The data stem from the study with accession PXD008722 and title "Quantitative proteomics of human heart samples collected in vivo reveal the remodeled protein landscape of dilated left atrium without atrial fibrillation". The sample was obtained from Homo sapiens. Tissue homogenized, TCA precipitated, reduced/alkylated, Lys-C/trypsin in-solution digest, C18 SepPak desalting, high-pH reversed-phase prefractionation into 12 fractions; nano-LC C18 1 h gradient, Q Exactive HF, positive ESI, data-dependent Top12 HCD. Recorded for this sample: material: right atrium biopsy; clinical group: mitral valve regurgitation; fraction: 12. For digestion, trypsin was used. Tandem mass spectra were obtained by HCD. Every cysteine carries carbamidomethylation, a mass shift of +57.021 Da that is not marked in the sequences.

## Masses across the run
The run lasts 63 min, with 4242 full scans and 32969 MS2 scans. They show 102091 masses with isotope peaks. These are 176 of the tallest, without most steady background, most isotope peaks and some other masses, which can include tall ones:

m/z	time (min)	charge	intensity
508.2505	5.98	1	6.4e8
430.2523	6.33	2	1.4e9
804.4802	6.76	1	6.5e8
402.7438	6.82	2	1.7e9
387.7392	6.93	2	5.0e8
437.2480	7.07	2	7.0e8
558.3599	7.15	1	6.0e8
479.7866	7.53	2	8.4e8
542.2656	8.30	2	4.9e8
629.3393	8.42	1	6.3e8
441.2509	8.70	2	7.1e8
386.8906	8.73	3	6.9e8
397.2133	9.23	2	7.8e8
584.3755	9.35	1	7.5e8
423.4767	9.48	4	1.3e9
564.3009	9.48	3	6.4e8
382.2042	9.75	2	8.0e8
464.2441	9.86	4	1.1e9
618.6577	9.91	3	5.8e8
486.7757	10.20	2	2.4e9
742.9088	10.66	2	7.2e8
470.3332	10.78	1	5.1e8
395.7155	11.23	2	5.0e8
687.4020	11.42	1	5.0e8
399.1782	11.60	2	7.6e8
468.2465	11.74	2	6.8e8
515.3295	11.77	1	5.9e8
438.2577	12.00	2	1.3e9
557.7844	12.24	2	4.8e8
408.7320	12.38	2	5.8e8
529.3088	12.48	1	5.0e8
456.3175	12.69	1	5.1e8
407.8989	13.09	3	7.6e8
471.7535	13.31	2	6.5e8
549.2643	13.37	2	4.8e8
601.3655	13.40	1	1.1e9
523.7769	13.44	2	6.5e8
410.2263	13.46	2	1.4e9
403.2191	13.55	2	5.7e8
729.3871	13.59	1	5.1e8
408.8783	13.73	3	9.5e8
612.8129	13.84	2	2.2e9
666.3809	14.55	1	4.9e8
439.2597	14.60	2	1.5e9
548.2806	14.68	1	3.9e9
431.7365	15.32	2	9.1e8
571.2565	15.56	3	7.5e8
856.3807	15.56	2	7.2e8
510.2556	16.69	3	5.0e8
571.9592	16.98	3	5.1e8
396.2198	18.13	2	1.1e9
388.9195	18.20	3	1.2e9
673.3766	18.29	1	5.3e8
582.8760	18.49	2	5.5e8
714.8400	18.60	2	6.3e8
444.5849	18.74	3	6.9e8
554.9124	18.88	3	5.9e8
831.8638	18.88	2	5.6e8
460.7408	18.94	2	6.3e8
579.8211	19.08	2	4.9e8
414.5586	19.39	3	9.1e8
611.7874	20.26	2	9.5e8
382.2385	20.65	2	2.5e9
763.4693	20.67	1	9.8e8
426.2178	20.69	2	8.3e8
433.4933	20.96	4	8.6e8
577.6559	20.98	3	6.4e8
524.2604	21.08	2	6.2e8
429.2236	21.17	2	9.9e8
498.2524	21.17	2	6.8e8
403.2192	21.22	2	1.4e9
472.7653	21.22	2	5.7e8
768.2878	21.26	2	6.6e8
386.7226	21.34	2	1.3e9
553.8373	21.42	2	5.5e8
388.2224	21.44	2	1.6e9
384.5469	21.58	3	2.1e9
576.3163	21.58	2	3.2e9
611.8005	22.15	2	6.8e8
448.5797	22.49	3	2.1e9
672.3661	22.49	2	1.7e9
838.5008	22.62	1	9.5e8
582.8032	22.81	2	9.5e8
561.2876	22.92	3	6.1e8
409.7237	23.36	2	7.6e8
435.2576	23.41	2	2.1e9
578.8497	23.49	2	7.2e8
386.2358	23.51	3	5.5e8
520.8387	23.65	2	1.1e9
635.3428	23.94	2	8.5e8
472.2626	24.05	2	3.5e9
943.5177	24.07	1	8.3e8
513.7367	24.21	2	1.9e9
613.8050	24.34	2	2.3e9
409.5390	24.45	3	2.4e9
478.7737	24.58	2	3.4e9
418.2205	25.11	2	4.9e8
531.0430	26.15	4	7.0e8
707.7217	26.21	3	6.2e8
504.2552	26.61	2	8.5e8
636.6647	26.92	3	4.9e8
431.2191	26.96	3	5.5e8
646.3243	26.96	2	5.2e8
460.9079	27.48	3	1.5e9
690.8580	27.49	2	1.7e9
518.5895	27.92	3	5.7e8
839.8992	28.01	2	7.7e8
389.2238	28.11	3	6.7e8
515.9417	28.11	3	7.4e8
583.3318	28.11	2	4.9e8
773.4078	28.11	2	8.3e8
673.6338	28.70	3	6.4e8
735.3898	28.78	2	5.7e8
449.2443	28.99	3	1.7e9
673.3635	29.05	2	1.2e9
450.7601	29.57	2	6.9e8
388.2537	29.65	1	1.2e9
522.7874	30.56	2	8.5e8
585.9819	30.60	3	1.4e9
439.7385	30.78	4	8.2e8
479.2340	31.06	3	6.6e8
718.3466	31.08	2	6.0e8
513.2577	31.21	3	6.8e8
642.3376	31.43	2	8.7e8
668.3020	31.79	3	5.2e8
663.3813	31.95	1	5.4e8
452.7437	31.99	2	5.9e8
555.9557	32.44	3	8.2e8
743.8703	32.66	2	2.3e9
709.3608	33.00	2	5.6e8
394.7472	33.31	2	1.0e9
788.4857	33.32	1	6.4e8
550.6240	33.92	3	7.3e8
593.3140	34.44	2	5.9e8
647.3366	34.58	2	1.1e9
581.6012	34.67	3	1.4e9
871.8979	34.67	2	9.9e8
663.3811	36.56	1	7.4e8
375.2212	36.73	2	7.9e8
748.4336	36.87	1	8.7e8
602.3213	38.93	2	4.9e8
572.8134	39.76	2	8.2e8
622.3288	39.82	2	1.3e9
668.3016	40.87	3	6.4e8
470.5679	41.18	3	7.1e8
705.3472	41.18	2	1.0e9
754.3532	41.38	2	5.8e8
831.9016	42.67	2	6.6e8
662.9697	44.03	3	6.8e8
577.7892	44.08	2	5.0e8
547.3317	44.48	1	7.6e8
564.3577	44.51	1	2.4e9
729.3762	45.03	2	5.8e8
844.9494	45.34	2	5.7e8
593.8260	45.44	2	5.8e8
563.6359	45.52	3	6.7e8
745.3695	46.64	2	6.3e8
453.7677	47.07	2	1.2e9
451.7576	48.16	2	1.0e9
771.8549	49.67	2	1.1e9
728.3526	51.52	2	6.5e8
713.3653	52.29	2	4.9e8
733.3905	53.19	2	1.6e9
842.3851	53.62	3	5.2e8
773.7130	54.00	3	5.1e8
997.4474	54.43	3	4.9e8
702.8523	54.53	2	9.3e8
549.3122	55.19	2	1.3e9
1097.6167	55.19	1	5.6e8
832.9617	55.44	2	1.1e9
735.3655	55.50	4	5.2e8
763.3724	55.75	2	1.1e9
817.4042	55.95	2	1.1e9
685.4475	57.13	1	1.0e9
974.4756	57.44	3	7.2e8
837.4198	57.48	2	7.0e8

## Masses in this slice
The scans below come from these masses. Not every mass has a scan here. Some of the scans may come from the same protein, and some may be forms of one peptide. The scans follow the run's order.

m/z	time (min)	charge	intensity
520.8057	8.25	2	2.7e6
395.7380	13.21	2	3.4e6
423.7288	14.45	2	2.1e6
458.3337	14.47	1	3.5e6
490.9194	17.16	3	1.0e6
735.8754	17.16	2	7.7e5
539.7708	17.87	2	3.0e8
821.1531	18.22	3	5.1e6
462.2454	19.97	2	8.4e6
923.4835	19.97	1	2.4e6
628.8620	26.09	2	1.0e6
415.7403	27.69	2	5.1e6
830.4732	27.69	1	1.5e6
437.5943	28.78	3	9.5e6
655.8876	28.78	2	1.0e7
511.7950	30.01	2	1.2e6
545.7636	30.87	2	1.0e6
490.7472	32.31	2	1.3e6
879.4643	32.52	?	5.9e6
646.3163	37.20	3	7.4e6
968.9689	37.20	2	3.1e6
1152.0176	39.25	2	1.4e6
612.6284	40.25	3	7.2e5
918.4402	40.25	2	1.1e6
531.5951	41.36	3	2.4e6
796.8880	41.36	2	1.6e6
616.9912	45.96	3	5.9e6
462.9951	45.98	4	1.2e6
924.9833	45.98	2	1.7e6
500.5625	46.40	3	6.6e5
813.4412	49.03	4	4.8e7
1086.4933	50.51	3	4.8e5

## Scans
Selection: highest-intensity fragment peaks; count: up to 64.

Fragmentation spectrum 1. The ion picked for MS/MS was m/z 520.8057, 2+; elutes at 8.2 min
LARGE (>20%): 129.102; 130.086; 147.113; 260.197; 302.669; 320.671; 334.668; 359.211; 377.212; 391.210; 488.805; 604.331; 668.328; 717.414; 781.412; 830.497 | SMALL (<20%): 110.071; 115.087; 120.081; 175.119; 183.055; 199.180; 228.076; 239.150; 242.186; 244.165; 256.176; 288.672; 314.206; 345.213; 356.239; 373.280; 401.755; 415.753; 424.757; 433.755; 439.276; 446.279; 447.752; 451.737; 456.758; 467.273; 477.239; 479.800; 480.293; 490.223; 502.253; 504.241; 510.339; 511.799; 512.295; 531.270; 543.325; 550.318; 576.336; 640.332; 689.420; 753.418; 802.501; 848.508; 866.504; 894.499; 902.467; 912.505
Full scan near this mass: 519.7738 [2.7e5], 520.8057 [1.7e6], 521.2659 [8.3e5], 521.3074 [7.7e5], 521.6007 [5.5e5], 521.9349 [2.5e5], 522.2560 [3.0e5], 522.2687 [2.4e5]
Assignments:
488.805,p-CH4SO++
668.328,b5+
129.102,y1-H2O+
391.210,b6++
334.668,b5++
147.113,y1+
260.197,y2+
717.414,b6-CH4SO+
604.331,b5-CH4SO+
781.412,b6+
130.086,y1-NH3+
830.497,b7-CH4SO+
894.499,b7+
753.418,a6+
447.752,b7++
110.071,imm(H)
373.280,y3+
242.186,y2-H2O+
531.270,b4+
239.150,b2-NH3+
640.332,a5+
866.504,a7+
512.295,p-NH3++
511.799,p-H2O++
510.339,y4+
256.176,b2+
356.239,a3+
467.273,b4-CH4SO+
Possible identities: {"VRQM[Oxidation]HLLK": "very strong, 99%"}
Protein: UBX domain-containing protein 4 (UBXN4, Q92575)

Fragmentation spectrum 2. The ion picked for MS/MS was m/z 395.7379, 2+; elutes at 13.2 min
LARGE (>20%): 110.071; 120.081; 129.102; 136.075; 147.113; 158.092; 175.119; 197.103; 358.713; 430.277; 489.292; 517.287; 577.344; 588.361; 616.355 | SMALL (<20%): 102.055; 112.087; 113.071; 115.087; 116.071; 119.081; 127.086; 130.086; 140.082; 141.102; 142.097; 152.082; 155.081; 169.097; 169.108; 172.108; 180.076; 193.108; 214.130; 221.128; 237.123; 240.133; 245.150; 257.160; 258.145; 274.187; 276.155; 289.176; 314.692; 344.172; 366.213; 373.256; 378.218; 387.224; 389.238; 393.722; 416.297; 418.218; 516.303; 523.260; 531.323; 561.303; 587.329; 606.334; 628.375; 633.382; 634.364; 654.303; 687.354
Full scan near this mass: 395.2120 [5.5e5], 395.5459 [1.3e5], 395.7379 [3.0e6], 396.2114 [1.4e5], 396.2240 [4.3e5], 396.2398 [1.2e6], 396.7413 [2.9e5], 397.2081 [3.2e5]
Assignments:
577.344,y5+
175.119,y1+
517.287,b5+
430.277,y4+
588.361,a6+
197.103,b2-NH3+
616.355,b6+
158.092,y1-NH3+
489.292,a5+
358.713,y6-NH3++
120.081,imm(F)
257.160,y2-NH3+
214.130,b2+
112.087,imm(R-NH3)
387.224,p-NH3++
274.187,y2+
418.218,b4+
373.256,y3+
289.176,y5++
344.172,b3-NH3+
Possible identities: {"GRFGVVR": "very strong, 99%"}
Protein: Striated muscle preferentially expressed protein kinase (SPEG, Q15772)

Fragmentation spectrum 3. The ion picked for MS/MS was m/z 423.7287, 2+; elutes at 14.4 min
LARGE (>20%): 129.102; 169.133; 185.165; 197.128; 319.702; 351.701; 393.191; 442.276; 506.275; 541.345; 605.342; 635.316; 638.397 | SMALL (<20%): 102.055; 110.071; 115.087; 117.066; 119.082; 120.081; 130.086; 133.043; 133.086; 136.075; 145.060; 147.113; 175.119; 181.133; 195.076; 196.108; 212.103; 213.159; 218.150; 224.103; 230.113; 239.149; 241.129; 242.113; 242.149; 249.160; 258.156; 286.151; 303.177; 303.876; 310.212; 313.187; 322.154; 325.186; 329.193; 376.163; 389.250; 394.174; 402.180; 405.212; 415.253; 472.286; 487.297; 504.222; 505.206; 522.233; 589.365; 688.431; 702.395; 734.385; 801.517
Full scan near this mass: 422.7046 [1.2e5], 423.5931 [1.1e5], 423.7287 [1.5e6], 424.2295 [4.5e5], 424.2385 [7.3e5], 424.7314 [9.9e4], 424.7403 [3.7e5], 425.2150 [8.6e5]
Assignments:
506.275,y4+
442.276,y4-CH4SO+
351.701,y6++
605.342,y5+
541.345,y5-CH4SO+
638.397,y6-CH4SO+
393.191,y3+
319.702,y6-CH4SO++
702.395,y6+
329.193,y3-CH4SO+
175.119,y1+
117.066,a2+
224.103,b3-H2O+
145.060,b2+
303.177,y5++
310.212,PVL internal
242.113,b3+
322.154,y2+
258.156,y2-CH4SO+
376.163,y3-NH3+
Possible identities: {"GSPVLAM[Oxidation]R": "very strong, 99%"}
Protein: Striated muscle preferentially expressed protein kinase (SPEG, Q15772)

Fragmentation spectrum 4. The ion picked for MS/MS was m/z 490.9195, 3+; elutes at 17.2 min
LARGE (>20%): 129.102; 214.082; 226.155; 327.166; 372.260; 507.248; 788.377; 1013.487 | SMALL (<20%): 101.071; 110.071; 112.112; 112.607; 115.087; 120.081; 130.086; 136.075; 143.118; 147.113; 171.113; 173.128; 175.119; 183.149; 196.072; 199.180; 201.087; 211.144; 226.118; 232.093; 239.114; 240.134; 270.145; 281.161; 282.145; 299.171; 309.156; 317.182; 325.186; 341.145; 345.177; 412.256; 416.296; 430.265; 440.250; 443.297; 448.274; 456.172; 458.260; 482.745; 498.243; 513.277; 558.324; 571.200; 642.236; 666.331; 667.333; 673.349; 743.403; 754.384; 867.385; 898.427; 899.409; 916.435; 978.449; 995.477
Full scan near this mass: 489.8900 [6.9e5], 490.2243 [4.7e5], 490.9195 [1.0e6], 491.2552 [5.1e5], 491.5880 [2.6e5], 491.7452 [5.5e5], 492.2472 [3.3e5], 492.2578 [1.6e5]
Assignments:
1013.487,y9+
507.248,y9++
788.377,y7+
129.102,y1-H2O+
372.260,y3+
214.082,GSS-H2O internal
327.166,b4-H2O+
226.155,PK internal
211.144,LP internal
226.118,PQ internal
443.297,y4+
171.113,b2+
147.113,y1+
183.149,LP-CO internal
673.349,y6+
916.435,y8+
571.200,PQDDD internal
899.409,y8-NH3+
317.182,a4+
345.177,b4+
143.118,a2+
232.093,GSS internal
341.145,PQD internal
642.236,PQDDDA internal
130.086,y1-NH3+
558.324,y5+
440.250,b5-H2O+
430.265,a5+
101.071,imm(Q)
995.477,y9-H2O+
458.260,b5+
456.172,PQDD internal
898.427,y8-H2O+
240.134,b3-H2O+
498.243,y9-H2O++
Possible identities: {"IGSSLPQDDDAPKK": "very strong, 99%"}
Protein: Transforming acidic coiled-coil-containing protein 2 (TACC2, O95359)

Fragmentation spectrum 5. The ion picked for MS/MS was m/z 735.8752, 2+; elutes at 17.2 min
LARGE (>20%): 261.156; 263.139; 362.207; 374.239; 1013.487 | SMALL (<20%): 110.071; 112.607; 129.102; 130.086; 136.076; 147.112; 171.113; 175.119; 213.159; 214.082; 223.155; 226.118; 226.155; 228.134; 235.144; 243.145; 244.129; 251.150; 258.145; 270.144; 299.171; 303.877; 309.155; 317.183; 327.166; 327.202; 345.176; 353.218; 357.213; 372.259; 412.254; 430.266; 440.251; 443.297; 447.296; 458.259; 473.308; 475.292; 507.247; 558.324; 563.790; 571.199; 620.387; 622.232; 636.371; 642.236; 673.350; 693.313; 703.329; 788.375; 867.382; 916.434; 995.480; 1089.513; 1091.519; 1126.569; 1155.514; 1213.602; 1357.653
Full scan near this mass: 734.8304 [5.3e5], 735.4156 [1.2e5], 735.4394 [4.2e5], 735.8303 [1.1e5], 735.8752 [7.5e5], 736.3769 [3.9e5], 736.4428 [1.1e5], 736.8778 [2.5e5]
The same neutral mass as scan 4, in a different charge state and at about the same time. The peaks in common include that scan's y3+, y4+, y5+, y6+, y7+, y8+, y9+ and y9++.
Assignments:
1013.487,y9+
327.166,b4-H2O+
507.247,y9++
129.102,y1-H2O+
345.176,b4+
430.266,a5+
443.297,y4+
147.112,y1+
372.259,y3+
226.118,PQ internal
317.183,a4+
440.251,b5-H2O+
995.480,y9-H2O+
171.113,b2+
788.375,y7+
558.324,y5+
1126.569,y10+
642.236,PQDDDA internal
226.155,PK internal
673.350,y6+
571.199,PQDDD internal
1357.653,y13+
458.259,b5+
258.145,b3+
1213.602,y11+
130.086,y1-NH3+
563.790,y10++
916.434,y8+
Possible identities: {"IGSSLPQDDDAPKK": "very strong, 99%"}
Protein: Transforming acidic coiled-coil-containing protein 2 (TACC2, O95359)

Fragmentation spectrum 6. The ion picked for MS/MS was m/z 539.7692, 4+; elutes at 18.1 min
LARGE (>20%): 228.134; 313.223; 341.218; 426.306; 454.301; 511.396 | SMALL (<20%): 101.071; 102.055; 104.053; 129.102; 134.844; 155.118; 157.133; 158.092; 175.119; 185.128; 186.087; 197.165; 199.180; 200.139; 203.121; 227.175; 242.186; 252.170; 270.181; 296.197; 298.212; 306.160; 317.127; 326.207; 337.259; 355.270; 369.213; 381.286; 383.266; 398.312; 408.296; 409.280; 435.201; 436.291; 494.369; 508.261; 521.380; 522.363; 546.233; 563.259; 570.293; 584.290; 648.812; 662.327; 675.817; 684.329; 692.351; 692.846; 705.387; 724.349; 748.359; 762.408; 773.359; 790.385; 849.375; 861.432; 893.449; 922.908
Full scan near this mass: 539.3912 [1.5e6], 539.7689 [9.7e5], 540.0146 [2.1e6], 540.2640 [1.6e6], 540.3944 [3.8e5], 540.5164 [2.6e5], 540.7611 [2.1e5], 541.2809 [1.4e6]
Assignments: none made
Possible identities: no reliable match

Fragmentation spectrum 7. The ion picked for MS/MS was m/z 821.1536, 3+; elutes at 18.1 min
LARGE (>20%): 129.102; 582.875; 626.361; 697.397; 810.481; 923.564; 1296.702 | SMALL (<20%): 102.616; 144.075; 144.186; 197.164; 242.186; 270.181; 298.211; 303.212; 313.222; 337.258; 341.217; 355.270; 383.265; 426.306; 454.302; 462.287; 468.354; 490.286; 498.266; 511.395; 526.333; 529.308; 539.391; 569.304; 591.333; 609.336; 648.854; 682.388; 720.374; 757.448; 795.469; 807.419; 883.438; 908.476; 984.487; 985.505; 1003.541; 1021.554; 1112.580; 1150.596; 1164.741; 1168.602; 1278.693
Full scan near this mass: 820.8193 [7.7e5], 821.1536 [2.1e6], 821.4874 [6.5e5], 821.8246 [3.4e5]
Assignments:
582.875,y10++
626.361,y5+
810.481,y7+
355.270,IIK internal
1164.741,y10+
526.333,y9++
426.306,IIKA internal
468.354,LIIK internal
498.266,y4+
313.222,IKA internal
609.336,y5-NH3+
298.211,ALI internal
Possible identities: {"QAQIEVVPSASALIIKALKEPPR as its M+3 isotope": "weak, 55%", "none of these": "weak, 45%"}
Protein: Large ribosomal subunit protein uL11 (RPL12, P30050), if the peptide is right

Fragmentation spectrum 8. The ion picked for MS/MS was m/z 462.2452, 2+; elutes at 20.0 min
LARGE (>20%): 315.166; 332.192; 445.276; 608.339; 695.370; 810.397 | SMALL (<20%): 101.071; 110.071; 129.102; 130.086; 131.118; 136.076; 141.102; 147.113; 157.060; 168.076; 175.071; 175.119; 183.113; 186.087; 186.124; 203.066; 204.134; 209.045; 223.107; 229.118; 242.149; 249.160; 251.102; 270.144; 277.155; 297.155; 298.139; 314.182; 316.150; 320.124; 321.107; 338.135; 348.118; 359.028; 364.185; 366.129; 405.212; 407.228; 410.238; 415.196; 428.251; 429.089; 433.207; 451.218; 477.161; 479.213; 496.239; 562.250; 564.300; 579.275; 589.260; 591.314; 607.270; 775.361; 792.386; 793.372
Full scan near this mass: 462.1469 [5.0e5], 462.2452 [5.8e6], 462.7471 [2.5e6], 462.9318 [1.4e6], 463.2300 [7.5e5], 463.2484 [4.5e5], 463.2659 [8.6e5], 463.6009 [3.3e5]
Assignments:
810.397,y7+
332.192,y3+
695.370,y6+
445.276,y4+
315.166,y3-NH3+
608.339,y5+
366.129,N[Deamidated]SY internal
204.134,y2+
314.182,y3-H2O+
136.076,imm(Y)
129.102,y1-H2O+
229.118,b2+
348.118,N[Deamidated]SY-H2O internal
793.372,y7-NH3+
479.213,b4+
792.386,y7-H2O+
451.218,a4+
242.149,IQ internal
147.113,y1+
249.160,YI-CO internal
277.155,YI internal
251.102,SY internal
203.066,N[Deamidated]S internal
130.086,y1-NH3+
175.071,N[Deamidated]S-CO internal
316.150,b3+
405.212,YIQ internal
298.139,b3-H2O+
101.071,imm(Q)
186.124,y2-H2O+
223.107,SY-CO internal
364.185,SYI internal
186.087,QG internal
428.251,y4-NH3+
591.314,y5-NH3+
Possible identities: {"LN[Deamidated]SYIQGK": "very strong, 99%"}
Protein: Heme-binding protein 2 (HEBP2, Q9Y5Z4)

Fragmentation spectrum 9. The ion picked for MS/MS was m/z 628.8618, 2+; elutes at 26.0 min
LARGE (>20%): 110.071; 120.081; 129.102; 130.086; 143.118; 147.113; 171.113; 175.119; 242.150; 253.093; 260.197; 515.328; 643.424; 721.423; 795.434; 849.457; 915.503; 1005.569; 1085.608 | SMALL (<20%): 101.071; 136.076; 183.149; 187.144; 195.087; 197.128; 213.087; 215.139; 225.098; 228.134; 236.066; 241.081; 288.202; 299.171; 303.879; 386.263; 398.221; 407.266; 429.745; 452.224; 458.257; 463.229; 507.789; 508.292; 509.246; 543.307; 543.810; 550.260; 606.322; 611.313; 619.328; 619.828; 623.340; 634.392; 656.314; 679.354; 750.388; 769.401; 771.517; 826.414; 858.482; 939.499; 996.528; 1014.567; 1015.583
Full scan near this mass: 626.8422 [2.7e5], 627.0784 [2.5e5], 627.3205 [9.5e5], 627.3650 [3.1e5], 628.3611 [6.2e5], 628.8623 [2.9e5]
Assignments:
143.118,a2+
171.113,b2+
129.102,y1-H2O+
242.150,b3+
915.503,y8+
147.113,y1+
721.423,y6+
120.081,imm(F)
1085.608,y10+
849.457,b9+
110.071,imm(H)
130.086,y1-NH3+
260.197,y2+
543.810,y10++ 13C
1014.567,y9+
996.528,b10+
225.098,HS internal
543.307,y10++
458.257,y8++
750.388,b8+
429.745,y7++
858.482,y7+
407.266,y3+
508.292,y9++ 13C
195.087,GH internal
228.134,QV internal
507.789,y9++
634.392,y5+
101.071,imm(Q)
452.224,HSQV internal
Possible identities: {"AVAVGHSQVFLK as its M+1 isotope": "very strong, 99%"}
Protein: Unconventional myosin-XVIIIb (MYO18B, Q8IUG5)

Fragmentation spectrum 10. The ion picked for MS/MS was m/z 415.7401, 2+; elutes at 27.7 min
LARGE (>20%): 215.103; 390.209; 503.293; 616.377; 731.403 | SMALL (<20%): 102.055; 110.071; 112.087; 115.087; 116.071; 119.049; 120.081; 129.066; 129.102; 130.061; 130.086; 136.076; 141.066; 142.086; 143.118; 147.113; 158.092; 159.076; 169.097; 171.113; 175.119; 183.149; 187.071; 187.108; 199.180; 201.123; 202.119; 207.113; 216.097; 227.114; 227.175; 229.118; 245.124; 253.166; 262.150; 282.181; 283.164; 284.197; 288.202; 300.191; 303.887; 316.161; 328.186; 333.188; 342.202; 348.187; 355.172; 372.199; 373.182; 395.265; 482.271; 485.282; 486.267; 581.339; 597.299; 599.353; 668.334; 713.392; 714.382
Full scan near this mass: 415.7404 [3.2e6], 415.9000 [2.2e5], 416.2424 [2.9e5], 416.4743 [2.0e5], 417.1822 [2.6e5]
Assignments:
390.209,y4+
503.293,y5+
616.377,y6+
731.403,y7+
215.103,b2+
187.108,a2+
328.186,b3+
175.119,y1+
199.180,LL-CO internal
245.124,y2-NH3+
373.182,y4-NH3+
333.188,y3+
201.123,DL-CO internal
158.092,y1-NH3+
143.118,LG-CO internal
486.267,y5-NH3+
229.118,DL internal
262.150,y2+
227.175,LL internal
300.191,a3+
372.199,y4-H2O+
171.113,LG internal
112.087,imm(R-NH3)
316.161,y3-NH3+
599.353,y6-NH3+
284.197,LLG internal
713.392,y7-H2O+
485.282,y5-H2O+
714.382,y7-NH3+
129.066,GA internal
216.097,GAS internal
159.076,AS internal
342.202,DLL internal
141.066,AS-H2O internal
Possible identities: {"VDLLGASR": "very strong, 99%"}
Protein: Islet cell autoantigen 1-like protein (ICA1L, Q8NDH6) (or a close relative)

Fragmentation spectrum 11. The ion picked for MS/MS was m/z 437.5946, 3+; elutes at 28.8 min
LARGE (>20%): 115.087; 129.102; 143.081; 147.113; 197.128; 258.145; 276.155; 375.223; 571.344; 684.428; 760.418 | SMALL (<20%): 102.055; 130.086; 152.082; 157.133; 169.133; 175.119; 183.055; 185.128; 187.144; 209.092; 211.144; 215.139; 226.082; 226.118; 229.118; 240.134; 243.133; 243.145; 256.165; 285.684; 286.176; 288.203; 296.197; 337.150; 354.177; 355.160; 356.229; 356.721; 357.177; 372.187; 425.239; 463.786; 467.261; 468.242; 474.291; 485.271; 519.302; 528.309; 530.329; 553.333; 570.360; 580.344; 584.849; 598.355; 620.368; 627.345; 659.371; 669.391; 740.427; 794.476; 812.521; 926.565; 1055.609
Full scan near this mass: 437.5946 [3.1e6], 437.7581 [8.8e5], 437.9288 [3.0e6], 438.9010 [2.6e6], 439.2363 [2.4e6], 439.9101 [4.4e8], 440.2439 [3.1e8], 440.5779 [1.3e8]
Assignments:
571.344,y5+
115.087,a2+
129.102,y1-H2O+
375.223,y3+
143.081,b2+
684.428,y6+
147.113,y1+
197.128,PV internal
276.155,y2+
258.145,y2-H2O+
215.139,LE-CO internal
243.145,NK internal
286.176,y5++
519.302,y9-H2O++
130.086,y1-NH3+
296.197,PVV internal
169.133,PV-CO internal
157.133,AL-CO internal
584.849,y10++
926.565,y8+
425.239,PVVE internal
243.133,LE internal
474.291,y4+
463.786,y8++
485.271,LENK internal
812.521,y7+
620.368,y11++
185.128,AL internal
528.309,y9++
357.177,LEN internal
1055.609,y9+
102.055,imm(E)
740.427,b7+
211.144,LP internal
256.165,b3+
553.333,y5-H2O+
229.118,VE internal
354.177,ENK-H2O internal
627.345,b6+
372.187,ENK internal
356.229,NKL internal
Possible identities: {"AALENKLPVVEK": "very strong, 99%"}
Protein: Ankyrin repeat domain-containing protein 1 (ANKRD1, Q15327)

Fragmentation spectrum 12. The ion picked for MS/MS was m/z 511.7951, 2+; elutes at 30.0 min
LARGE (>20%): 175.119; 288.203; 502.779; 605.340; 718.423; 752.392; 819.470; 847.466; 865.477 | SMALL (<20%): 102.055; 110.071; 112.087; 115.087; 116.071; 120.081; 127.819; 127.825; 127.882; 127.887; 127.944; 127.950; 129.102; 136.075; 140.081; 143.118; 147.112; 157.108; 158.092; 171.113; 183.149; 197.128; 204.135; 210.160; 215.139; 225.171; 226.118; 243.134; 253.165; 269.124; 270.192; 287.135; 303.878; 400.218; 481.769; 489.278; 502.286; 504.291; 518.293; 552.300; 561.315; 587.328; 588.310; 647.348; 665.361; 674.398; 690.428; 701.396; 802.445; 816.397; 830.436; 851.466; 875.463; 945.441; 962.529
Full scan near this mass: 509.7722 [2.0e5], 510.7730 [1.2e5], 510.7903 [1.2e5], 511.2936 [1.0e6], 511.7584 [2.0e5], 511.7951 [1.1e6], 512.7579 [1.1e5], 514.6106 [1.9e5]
Assignments:
175.119,y1+
502.779,p-NH3++
847.466,b7+
865.477,y7+
752.392,y6+
819.470,a7+
718.423,b6+
605.340,b5+
690.428,a6+
158.092,y1-NH3+
112.087,imm(R-NH3)
157.108,y1-H2O+
102.055,imm(E)
502.286,p-H2O++
287.135,y2-NH3+
215.139,TL internal
120.081,imm(F)
830.436,b7-NH3+
504.291,b4+
701.396,b6-NH3+
588.310,b5-NH3+
587.328,b5-H2O+
243.134,LE internal
665.361,y5+
253.165,b2-NH3+
518.293,y4+
400.218,y3-NH3+
270.192,b2+
197.128,TL-H2O internal
647.348,y5-H2O+
Possible identities: {"RLSFTLER as its M+1 isotope": "very strong, 99%"}
Protein: Striated muscle preferentially expressed protein kinase (SPEG, Q15772)

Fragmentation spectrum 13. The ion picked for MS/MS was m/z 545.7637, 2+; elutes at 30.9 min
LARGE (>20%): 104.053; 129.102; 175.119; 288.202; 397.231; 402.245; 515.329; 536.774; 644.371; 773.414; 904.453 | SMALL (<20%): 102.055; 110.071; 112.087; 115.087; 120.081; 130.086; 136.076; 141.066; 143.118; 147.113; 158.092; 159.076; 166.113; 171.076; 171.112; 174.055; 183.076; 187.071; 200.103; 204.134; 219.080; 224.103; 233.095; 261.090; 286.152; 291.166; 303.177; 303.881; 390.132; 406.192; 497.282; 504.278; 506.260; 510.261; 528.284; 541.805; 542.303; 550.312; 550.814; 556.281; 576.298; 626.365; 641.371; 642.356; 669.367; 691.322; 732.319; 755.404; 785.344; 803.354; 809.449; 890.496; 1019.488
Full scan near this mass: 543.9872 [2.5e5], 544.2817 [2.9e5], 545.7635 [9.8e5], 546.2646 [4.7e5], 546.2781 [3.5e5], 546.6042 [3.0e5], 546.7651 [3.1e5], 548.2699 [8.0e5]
Assignments:
644.371,y5+
773.414,y6+
175.119,y1+
104.053,imm(M)
515.329,y4+
904.453,y7+
402.245,y3+
303.177,y2+
187.071,b2+
755.404,y6-H2O+
159.076,a2+
1019.488,y8+
158.092,y1-NH3+
286.152,y2-NH3+
102.055,imm(E)
626.365,y5-H2O+
390.132,MEE internal
112.087,imm(R-NH3)
Possible identities: {"ADMEELVQR": "very strong, 99%"}
Protein: Unconventional myosin-XVIIIb (MYO18B, Q8IUG5)

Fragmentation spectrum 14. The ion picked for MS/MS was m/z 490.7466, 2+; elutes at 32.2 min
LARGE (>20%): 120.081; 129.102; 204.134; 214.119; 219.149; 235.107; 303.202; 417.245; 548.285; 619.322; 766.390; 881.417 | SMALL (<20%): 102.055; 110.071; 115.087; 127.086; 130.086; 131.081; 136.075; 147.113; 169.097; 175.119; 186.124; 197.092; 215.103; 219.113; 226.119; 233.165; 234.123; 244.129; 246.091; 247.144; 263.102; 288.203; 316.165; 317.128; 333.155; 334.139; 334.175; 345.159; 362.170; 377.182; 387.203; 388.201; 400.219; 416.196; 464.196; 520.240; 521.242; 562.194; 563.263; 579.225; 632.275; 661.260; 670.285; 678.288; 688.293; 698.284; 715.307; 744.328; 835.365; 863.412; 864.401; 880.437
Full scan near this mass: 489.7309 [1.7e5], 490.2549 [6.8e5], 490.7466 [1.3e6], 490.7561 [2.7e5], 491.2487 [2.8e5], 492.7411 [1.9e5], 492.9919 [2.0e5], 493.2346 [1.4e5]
Assignments:
120.081,imm(F)
619.322,y6+
881.417,y8+
129.102,y1-H2O+
548.285,y5+
766.390,y7+
204.134,y2+
417.245,y4+
214.119,NV internal
235.107,N[Deamidated]F-CO internal
303.202,y3+
215.103,b2+
186.124,y2-H2O+
263.102,N[Deamidated]F internal
317.128,AMN internal
197.092,b2-H2O+
246.091,MN internal
147.113,y1+
334.139,N[Deamidated]FA internal
678.288,b6+
400.219,y4-NH3+
334.175,a3+
130.086,y1-NH3+
362.170,b3+
464.196,FAMN internal
661.260,b6-NH3+
416.196,AMNV internal
219.113,FA internal
345.159,MNV internal
Possible identities: {"VN[Deamidated]FAMNVGK": "very strong, 98%"}
Protein: Pyruvate kinase PKM (PKM, P14618)

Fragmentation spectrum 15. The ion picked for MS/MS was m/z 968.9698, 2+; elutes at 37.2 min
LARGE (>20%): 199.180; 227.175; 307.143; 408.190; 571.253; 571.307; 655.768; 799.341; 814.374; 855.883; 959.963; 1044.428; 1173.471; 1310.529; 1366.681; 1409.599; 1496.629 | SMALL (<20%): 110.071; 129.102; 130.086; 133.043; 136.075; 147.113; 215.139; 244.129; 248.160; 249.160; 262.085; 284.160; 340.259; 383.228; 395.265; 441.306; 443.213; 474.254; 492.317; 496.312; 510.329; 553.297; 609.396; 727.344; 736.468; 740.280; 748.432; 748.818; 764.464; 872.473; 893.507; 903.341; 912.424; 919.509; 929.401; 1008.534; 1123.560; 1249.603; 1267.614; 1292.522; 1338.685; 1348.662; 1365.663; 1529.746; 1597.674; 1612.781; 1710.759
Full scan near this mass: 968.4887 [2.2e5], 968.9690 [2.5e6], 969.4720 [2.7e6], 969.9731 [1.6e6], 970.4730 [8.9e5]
Assignments:
1310.529,y11+
227.175,b2+
307.143,y2+
1173.471,y10+
408.190,y3+
1366.681,b13+
571.253,y4+
655.768,y11++
855.883,y15++
814.374,y7+
199.180,a2+
1044.428,y9+
799.341,y14++
1496.629,y13+
959.963,p-H2O++
1409.599,y12+
1597.674,y14+
1529.746,b14+
1267.614,b12+
147.113,y1+
136.075,imm(Y)
129.102,y1-H2O+
748.818,y13++
929.401,y8+
764.464,b7+
1123.560,b10+
340.259,b3+
893.507,b8+
1338.685,a13+
510.329,b5-H2O+
609.396,b6-H2O+
1348.662,b13-H2O+
727.344,y6+
130.086,y1-NH3+
1292.522,y11-H2O+
262.085,TC internal
110.071,imm(H)
912.424,y16++
441.306,b4+
1612.781,b15-H2O+
215.139,LT internal
1710.759,y15+
133.043,imm(C(cam))
244.129,SGV internal
1008.534,b9+
1249.603,b12-H2O+
736.468,a7+
Possible identities: {"LLLTSVHEDDSGVYTCK": "very strong, 99%"}
Protein: Striated muscle preferentially expressed protein kinase (SPEG, Q15772)
Looks chimeric with: YLDKTEQWSTLPPETK [z=2] - y2+ 248.160, y4+ 474.254, y5+ 571.307, y8+ 872.473, b11+ 1365.663

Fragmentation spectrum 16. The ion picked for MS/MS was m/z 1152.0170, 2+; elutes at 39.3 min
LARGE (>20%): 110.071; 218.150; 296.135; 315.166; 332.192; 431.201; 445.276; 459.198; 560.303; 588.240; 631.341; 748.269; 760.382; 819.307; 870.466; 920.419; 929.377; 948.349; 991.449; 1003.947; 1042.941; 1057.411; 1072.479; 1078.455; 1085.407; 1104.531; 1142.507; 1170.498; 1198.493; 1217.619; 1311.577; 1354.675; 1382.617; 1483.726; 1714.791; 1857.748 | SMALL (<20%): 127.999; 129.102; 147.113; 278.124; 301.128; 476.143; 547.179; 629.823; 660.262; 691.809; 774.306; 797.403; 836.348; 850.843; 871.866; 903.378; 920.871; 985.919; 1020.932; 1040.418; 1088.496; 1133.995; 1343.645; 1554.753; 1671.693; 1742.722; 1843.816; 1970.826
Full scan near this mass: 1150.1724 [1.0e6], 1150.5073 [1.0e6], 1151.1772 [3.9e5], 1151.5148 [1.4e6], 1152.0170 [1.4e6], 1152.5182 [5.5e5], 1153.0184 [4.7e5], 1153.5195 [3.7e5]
Assignments:
296.135,b3+
991.449,y9+
1311.577,b11+
445.276,y4+
1198.493,b10+
1085.407,b9+
332.192,y3+
948.349,b8+
929.377,b16++
1104.531,y10+
1382.617,b12+
588.240,b5+
110.071,imm(H)
459.198,b4+
1354.675,y12+
1217.619,y11+
920.419,y8+
631.341,y6+
1142.507,p-H2O++
1072.479,y18++
819.307,b7+
1857.748,b16+
1042.941,b18++
748.269,b6+
560.303,y5+
218.150,y2+
1714.791,y15+
1170.498,a10+
760.382,y7+
315.166,y3-NH3+
1003.947,y17++
1057.411,a9+
431.201,a4+
1483.726,y13+
1078.455,b19++
129.102,y1-H2O+
1554.753,y14+
1843.816,y16+
147.113,y1+
836.348,b14++
1671.693,b14+
1970.826,b17+
985.919,b17++
903.378,y8-NH3+
476.143,CEAD internal
278.124,b3-H2O+
871.866,b15++
1742.722,b15+
691.809,b12++
301.128,HY internal
Possible identities: {"TGHYECAEHLIACEADLNAK as its M+1 isotope": "very strong, 99%"}
Protein: Ankyrin repeat domain-containing protein 1 (ANKRD1, Q15327)

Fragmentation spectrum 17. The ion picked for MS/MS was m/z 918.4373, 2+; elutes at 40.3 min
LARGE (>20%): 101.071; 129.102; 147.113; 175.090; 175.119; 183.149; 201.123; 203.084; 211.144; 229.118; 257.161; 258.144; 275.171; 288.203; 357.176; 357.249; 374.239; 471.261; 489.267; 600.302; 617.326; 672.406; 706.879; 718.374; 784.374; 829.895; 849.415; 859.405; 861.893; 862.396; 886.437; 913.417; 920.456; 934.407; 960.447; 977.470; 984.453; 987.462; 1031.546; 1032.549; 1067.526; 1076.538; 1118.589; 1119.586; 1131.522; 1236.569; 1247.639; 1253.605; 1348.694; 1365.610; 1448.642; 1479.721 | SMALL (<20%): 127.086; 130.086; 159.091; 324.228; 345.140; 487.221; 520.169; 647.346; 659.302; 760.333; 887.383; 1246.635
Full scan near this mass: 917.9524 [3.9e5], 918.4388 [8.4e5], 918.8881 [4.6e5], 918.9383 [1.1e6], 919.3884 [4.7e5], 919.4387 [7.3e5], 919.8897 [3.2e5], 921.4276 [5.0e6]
Assignments:
211.144,b2+
183.149,a2+
849.415,y7+
129.102,y1-H2O+
258.144,y2-NH3+
718.374,y6+
1236.569,y10+
977.470,y8+
862.396,y14++ 13C
1365.610,y11+
275.171,y2+
147.113,y1+
829.895,y14-CH4SO++
101.071,imm(Q)
861.893,y14++
886.437,p-CH4SO++
489.267,y4+
257.161,y2-H2O+
1076.538,y9+
374.239,y3+
600.302,b5+
987.462,b8+
960.447,y8-NH3+
1448.642,y12-CH4SO+
471.261,b4+
859.405,b7+
617.326,y5+
324.228,b3+
487.221,PLM[Oxidation]E internal
130.086,y1-NH3+
760.333,b6+
345.140,TQD internal
Possible identities: {"LPLM[Oxidation]ECVQMTQDVQK": "very strong, 99%"}
Protein: ATP-dependent 6-phosphofructokinase, platelet type (PFKP, Q01813)

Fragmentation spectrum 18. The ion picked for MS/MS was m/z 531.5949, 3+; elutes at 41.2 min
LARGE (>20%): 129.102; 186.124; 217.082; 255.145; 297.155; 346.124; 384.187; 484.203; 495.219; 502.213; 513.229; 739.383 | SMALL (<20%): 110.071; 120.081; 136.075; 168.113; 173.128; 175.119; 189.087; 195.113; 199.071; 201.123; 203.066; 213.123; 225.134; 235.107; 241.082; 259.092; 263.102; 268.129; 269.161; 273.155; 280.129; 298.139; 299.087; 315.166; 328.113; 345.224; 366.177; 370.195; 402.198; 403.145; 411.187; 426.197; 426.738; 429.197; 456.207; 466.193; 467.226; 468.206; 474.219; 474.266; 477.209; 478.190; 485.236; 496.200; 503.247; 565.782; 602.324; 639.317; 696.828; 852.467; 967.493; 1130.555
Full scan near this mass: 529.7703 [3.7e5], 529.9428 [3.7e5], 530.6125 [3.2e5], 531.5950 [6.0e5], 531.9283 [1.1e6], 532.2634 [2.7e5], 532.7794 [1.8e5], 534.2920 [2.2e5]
Assignments:
739.383,y6+
120.081,imm(F)
602.324,y5+
967.493,y8+
370.195,y6++
173.128,a2+
565.782,y9++
852.467,y7+
136.075,imm(Y)
201.123,b2+
1130.555,y9+
639.317,y10++
298.139,b3-H2O+
474.266,y4+
110.071,imm(H)
426.738,y7++
345.224,y3+
175.119,y1+
696.828,y11++
Possible identities: {"LSDFYDIHQEIGR": "very strong, 99%"}
Protein: Striated muscle preferentially expressed protein kinase (SPEG, Q15772)

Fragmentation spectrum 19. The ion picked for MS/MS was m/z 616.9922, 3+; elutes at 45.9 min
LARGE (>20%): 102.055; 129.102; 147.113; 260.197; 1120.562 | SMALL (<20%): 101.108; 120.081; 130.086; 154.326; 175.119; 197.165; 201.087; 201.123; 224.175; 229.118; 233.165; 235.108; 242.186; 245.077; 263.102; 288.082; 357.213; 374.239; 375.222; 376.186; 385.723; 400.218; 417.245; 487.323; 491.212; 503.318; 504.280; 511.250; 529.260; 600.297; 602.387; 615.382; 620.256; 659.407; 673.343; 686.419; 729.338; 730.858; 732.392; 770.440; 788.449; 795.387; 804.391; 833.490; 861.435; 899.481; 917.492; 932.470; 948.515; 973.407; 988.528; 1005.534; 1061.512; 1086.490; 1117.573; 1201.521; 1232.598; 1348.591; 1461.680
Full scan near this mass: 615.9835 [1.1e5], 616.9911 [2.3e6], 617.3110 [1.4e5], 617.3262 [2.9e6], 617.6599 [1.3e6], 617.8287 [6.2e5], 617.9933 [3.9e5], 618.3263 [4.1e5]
Assignments:
129.102,y1-H2O+
260.197,y2+
147.113,y1+
102.055,imm(E)
659.407,y6+
788.449,y7+
861.435,b7+
917.492,y8+
795.387,b14++
732.392,b6+
988.528,y9+
130.086,y1-NH3+
120.081,imm(F)
242.186,b2+
1232.598,y11+
503.318,y4+
804.391,y14++
263.102,FD internal
400.218,GVKD internal
229.118,DI internal
932.470,b8+
376.186,IFD internal
504.280,b4+
375.222,y3+
201.087,EA internal
770.440,y7-H2O+
245.077,DE internal
1061.512,b9+
1117.573,y10+
201.123,DI-CO internal
101.108,a1+
673.343,y12++
899.481,y8-H2O+
730.858,y13++
491.212,FDID internal
385.723,y7-H2O++
357.213,y3-H2O+
224.175,b2-H2O+
235.108,FD-CO internal
602.387,y5+
Possible identities: {"KIFDIDEAEEGVKDLK": "very strong, 99%"}
Protein: Eukaryotic translation initiation factor 2 subunit 2 (EIF2S2, P20042)

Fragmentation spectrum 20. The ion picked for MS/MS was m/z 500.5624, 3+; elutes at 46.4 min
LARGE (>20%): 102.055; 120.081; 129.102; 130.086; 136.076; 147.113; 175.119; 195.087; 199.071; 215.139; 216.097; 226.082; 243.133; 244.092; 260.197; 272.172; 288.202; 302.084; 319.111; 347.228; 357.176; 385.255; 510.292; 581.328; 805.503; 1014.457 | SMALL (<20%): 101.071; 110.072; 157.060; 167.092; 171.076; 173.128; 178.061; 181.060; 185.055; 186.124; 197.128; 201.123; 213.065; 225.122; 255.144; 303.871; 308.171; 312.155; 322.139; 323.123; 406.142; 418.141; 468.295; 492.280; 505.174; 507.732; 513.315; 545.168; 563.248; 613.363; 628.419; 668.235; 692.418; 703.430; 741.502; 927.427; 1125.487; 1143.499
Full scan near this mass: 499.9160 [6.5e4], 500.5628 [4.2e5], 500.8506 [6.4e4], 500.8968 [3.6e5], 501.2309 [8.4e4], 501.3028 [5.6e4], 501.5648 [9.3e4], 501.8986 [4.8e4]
Assignments: none made
Possible identities: no reliable match

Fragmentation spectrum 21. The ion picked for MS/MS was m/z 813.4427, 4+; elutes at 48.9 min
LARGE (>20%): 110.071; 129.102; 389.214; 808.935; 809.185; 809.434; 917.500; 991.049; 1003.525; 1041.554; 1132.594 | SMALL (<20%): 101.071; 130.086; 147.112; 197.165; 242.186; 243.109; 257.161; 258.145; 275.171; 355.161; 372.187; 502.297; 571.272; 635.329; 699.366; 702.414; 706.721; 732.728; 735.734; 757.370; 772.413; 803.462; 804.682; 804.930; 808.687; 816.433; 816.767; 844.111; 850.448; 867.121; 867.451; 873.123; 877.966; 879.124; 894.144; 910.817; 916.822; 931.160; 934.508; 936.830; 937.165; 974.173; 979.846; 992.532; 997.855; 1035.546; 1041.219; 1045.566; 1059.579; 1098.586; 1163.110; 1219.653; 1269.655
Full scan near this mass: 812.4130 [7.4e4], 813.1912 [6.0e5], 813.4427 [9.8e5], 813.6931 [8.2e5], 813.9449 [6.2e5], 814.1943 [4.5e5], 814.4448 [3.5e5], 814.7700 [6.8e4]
Assignments: none made
Possible identities: no peptide assigned

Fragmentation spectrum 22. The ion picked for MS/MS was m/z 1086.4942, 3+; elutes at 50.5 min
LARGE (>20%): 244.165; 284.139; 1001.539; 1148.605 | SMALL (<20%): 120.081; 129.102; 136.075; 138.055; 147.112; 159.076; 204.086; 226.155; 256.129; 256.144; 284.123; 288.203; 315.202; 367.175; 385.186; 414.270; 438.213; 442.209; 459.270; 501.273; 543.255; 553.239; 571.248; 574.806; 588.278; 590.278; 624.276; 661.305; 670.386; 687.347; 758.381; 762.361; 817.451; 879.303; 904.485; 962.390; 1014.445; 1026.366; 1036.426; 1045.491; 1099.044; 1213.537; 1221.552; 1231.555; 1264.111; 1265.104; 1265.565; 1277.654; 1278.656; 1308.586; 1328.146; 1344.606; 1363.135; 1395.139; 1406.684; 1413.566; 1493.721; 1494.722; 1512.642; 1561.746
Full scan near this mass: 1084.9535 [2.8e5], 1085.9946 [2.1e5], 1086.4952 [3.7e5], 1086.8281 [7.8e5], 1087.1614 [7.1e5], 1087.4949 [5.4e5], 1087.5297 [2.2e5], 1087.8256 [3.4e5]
Assignments:
1001.539,y10+
244.165,y2+
1148.605,y11+
284.139,PW internal
256.144,PW-CO internal
1231.555,b12+
315.202,y3+
129.102,y1-H2O+
670.386,y7+
385.186,PWT internal
367.175,PWT-H2O internal
501.273,y10++
904.485,y9+
1278.656,y12+ 13C
256.129,a3+
624.276,b6-H2O+
1277.654,y12+
284.123,b3+
147.112,y1+
553.239,b5-H2O+
571.248,b5+
574.806,y11++
817.451,y8+
588.278,PSFGAQ internal
120.081,imm(F)
1494.722,y14+ 13C
543.255,a5+
1493.721,y14+
1308.586,y25++
159.076,a2+
1406.684,y13+
1213.537,b12-H2O+
414.270,y4+
226.155,y2-H2O+
1221.552,y23++
Possible identities: {"DAPWTASSSEKAPDM[Oxidation]SSSEEFPSFGAQVAPK": "very strong, 99%"}
Protein: Vigilin (HDLBP, Q00341)

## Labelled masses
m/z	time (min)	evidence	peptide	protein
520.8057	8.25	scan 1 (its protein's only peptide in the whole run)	VRQM[Oxidation]HLLK	UBXN4 (rests on one peptide)
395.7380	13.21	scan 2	GRFGVVR	SPEG
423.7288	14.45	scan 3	GSPVLAM[Oxidation]R	SPEG
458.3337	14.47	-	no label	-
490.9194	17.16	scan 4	IGSSLPQDDDAPKK	TACC2
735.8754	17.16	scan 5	IGSSLPQDDDAPKK	TACC2
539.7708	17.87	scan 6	no label	-
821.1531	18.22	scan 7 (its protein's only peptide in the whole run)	QAQIEVVPSASALIIKALKEPPR as its M+3 isotope (uncertain)	RPL12, if the peptide is right (rests on one peptide)
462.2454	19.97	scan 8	LN[Deamidated]SYIQGK	HEBP2
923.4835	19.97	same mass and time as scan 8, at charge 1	LN[Deamidated]SYIQGK	HEBP2
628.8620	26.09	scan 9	AVAVGHSQVFLK as its M+1 isotope	MYO18B
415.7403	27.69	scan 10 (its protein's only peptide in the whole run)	VDLLGASR	ICA1L (or a close relative) (rests on one peptide)
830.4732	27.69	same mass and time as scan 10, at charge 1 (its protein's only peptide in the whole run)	VDLLGASR	ICA1L (or a close relative) (rests on one peptide)
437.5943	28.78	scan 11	AALENKLPVVEK	ANKRD1
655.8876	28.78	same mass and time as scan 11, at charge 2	AALENKLPVVEK	ANKRD1
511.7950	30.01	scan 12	RLSFTLER as its M+1 isotope	SPEG
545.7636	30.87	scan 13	ADMEELVQR	MYO18B
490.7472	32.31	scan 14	VN[Deamidated]FAMNVGK	PKM
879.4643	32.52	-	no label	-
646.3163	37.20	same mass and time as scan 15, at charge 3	LLLTSVHEDDSGVYTCK	SPEG
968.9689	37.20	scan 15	LLLTSVHEDDSGVYTCK	SPEG
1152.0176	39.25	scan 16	TGHYECAEHLIACEADLNAK as its M+1 isotope	ANKRD1
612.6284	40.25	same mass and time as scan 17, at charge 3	LPLM[Oxidation]ECVQMTQDVQK	PFKP
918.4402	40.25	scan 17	LPLM[Oxidation]ECVQMTQDVQK	PFKP
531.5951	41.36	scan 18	LSDFYDIHQEIGR	SPEG
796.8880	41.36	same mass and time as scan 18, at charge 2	LSDFYDIHQEIGR	SPEG
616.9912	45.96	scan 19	KIFDIDEAEEGVKDLK	EIF2S2
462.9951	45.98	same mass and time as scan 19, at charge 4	KIFDIDEAEEGVKDLK	EIF2S2
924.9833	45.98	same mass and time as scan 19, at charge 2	KIFDIDEAEEGVKDLK	EIF2S2
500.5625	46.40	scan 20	no label	-
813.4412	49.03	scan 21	no label	-
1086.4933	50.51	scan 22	DAPWTASSSEKAPDM[Oxidation]SSSEEFPSFGAQVAPK	HDLBP

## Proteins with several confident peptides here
- Scans 2, 3, 12, 15 and 18: 5 peptides of Striated muscle preferentially expressed protein kinase (SPEG, Q15772). These scans cover residues 1026-1042, 1597-1609, 2447-2454, 2456-2463 and 2975-2981 of its 3267 residues.
- Scans 9 and 13: 2 peptides of Unconventional myosin-XVIIIb (MYO18B, Q8IUG5). These scans cover residues 1310-1321 and 2033-2041 of its 2567 residues.
- Scans 11 and 16: 2 peptides of Ankyrin repeat domain-containing protein 1 (ANKRD1, Q15327). These scans cover residues 127-138 and 229-248 of its 319 residues.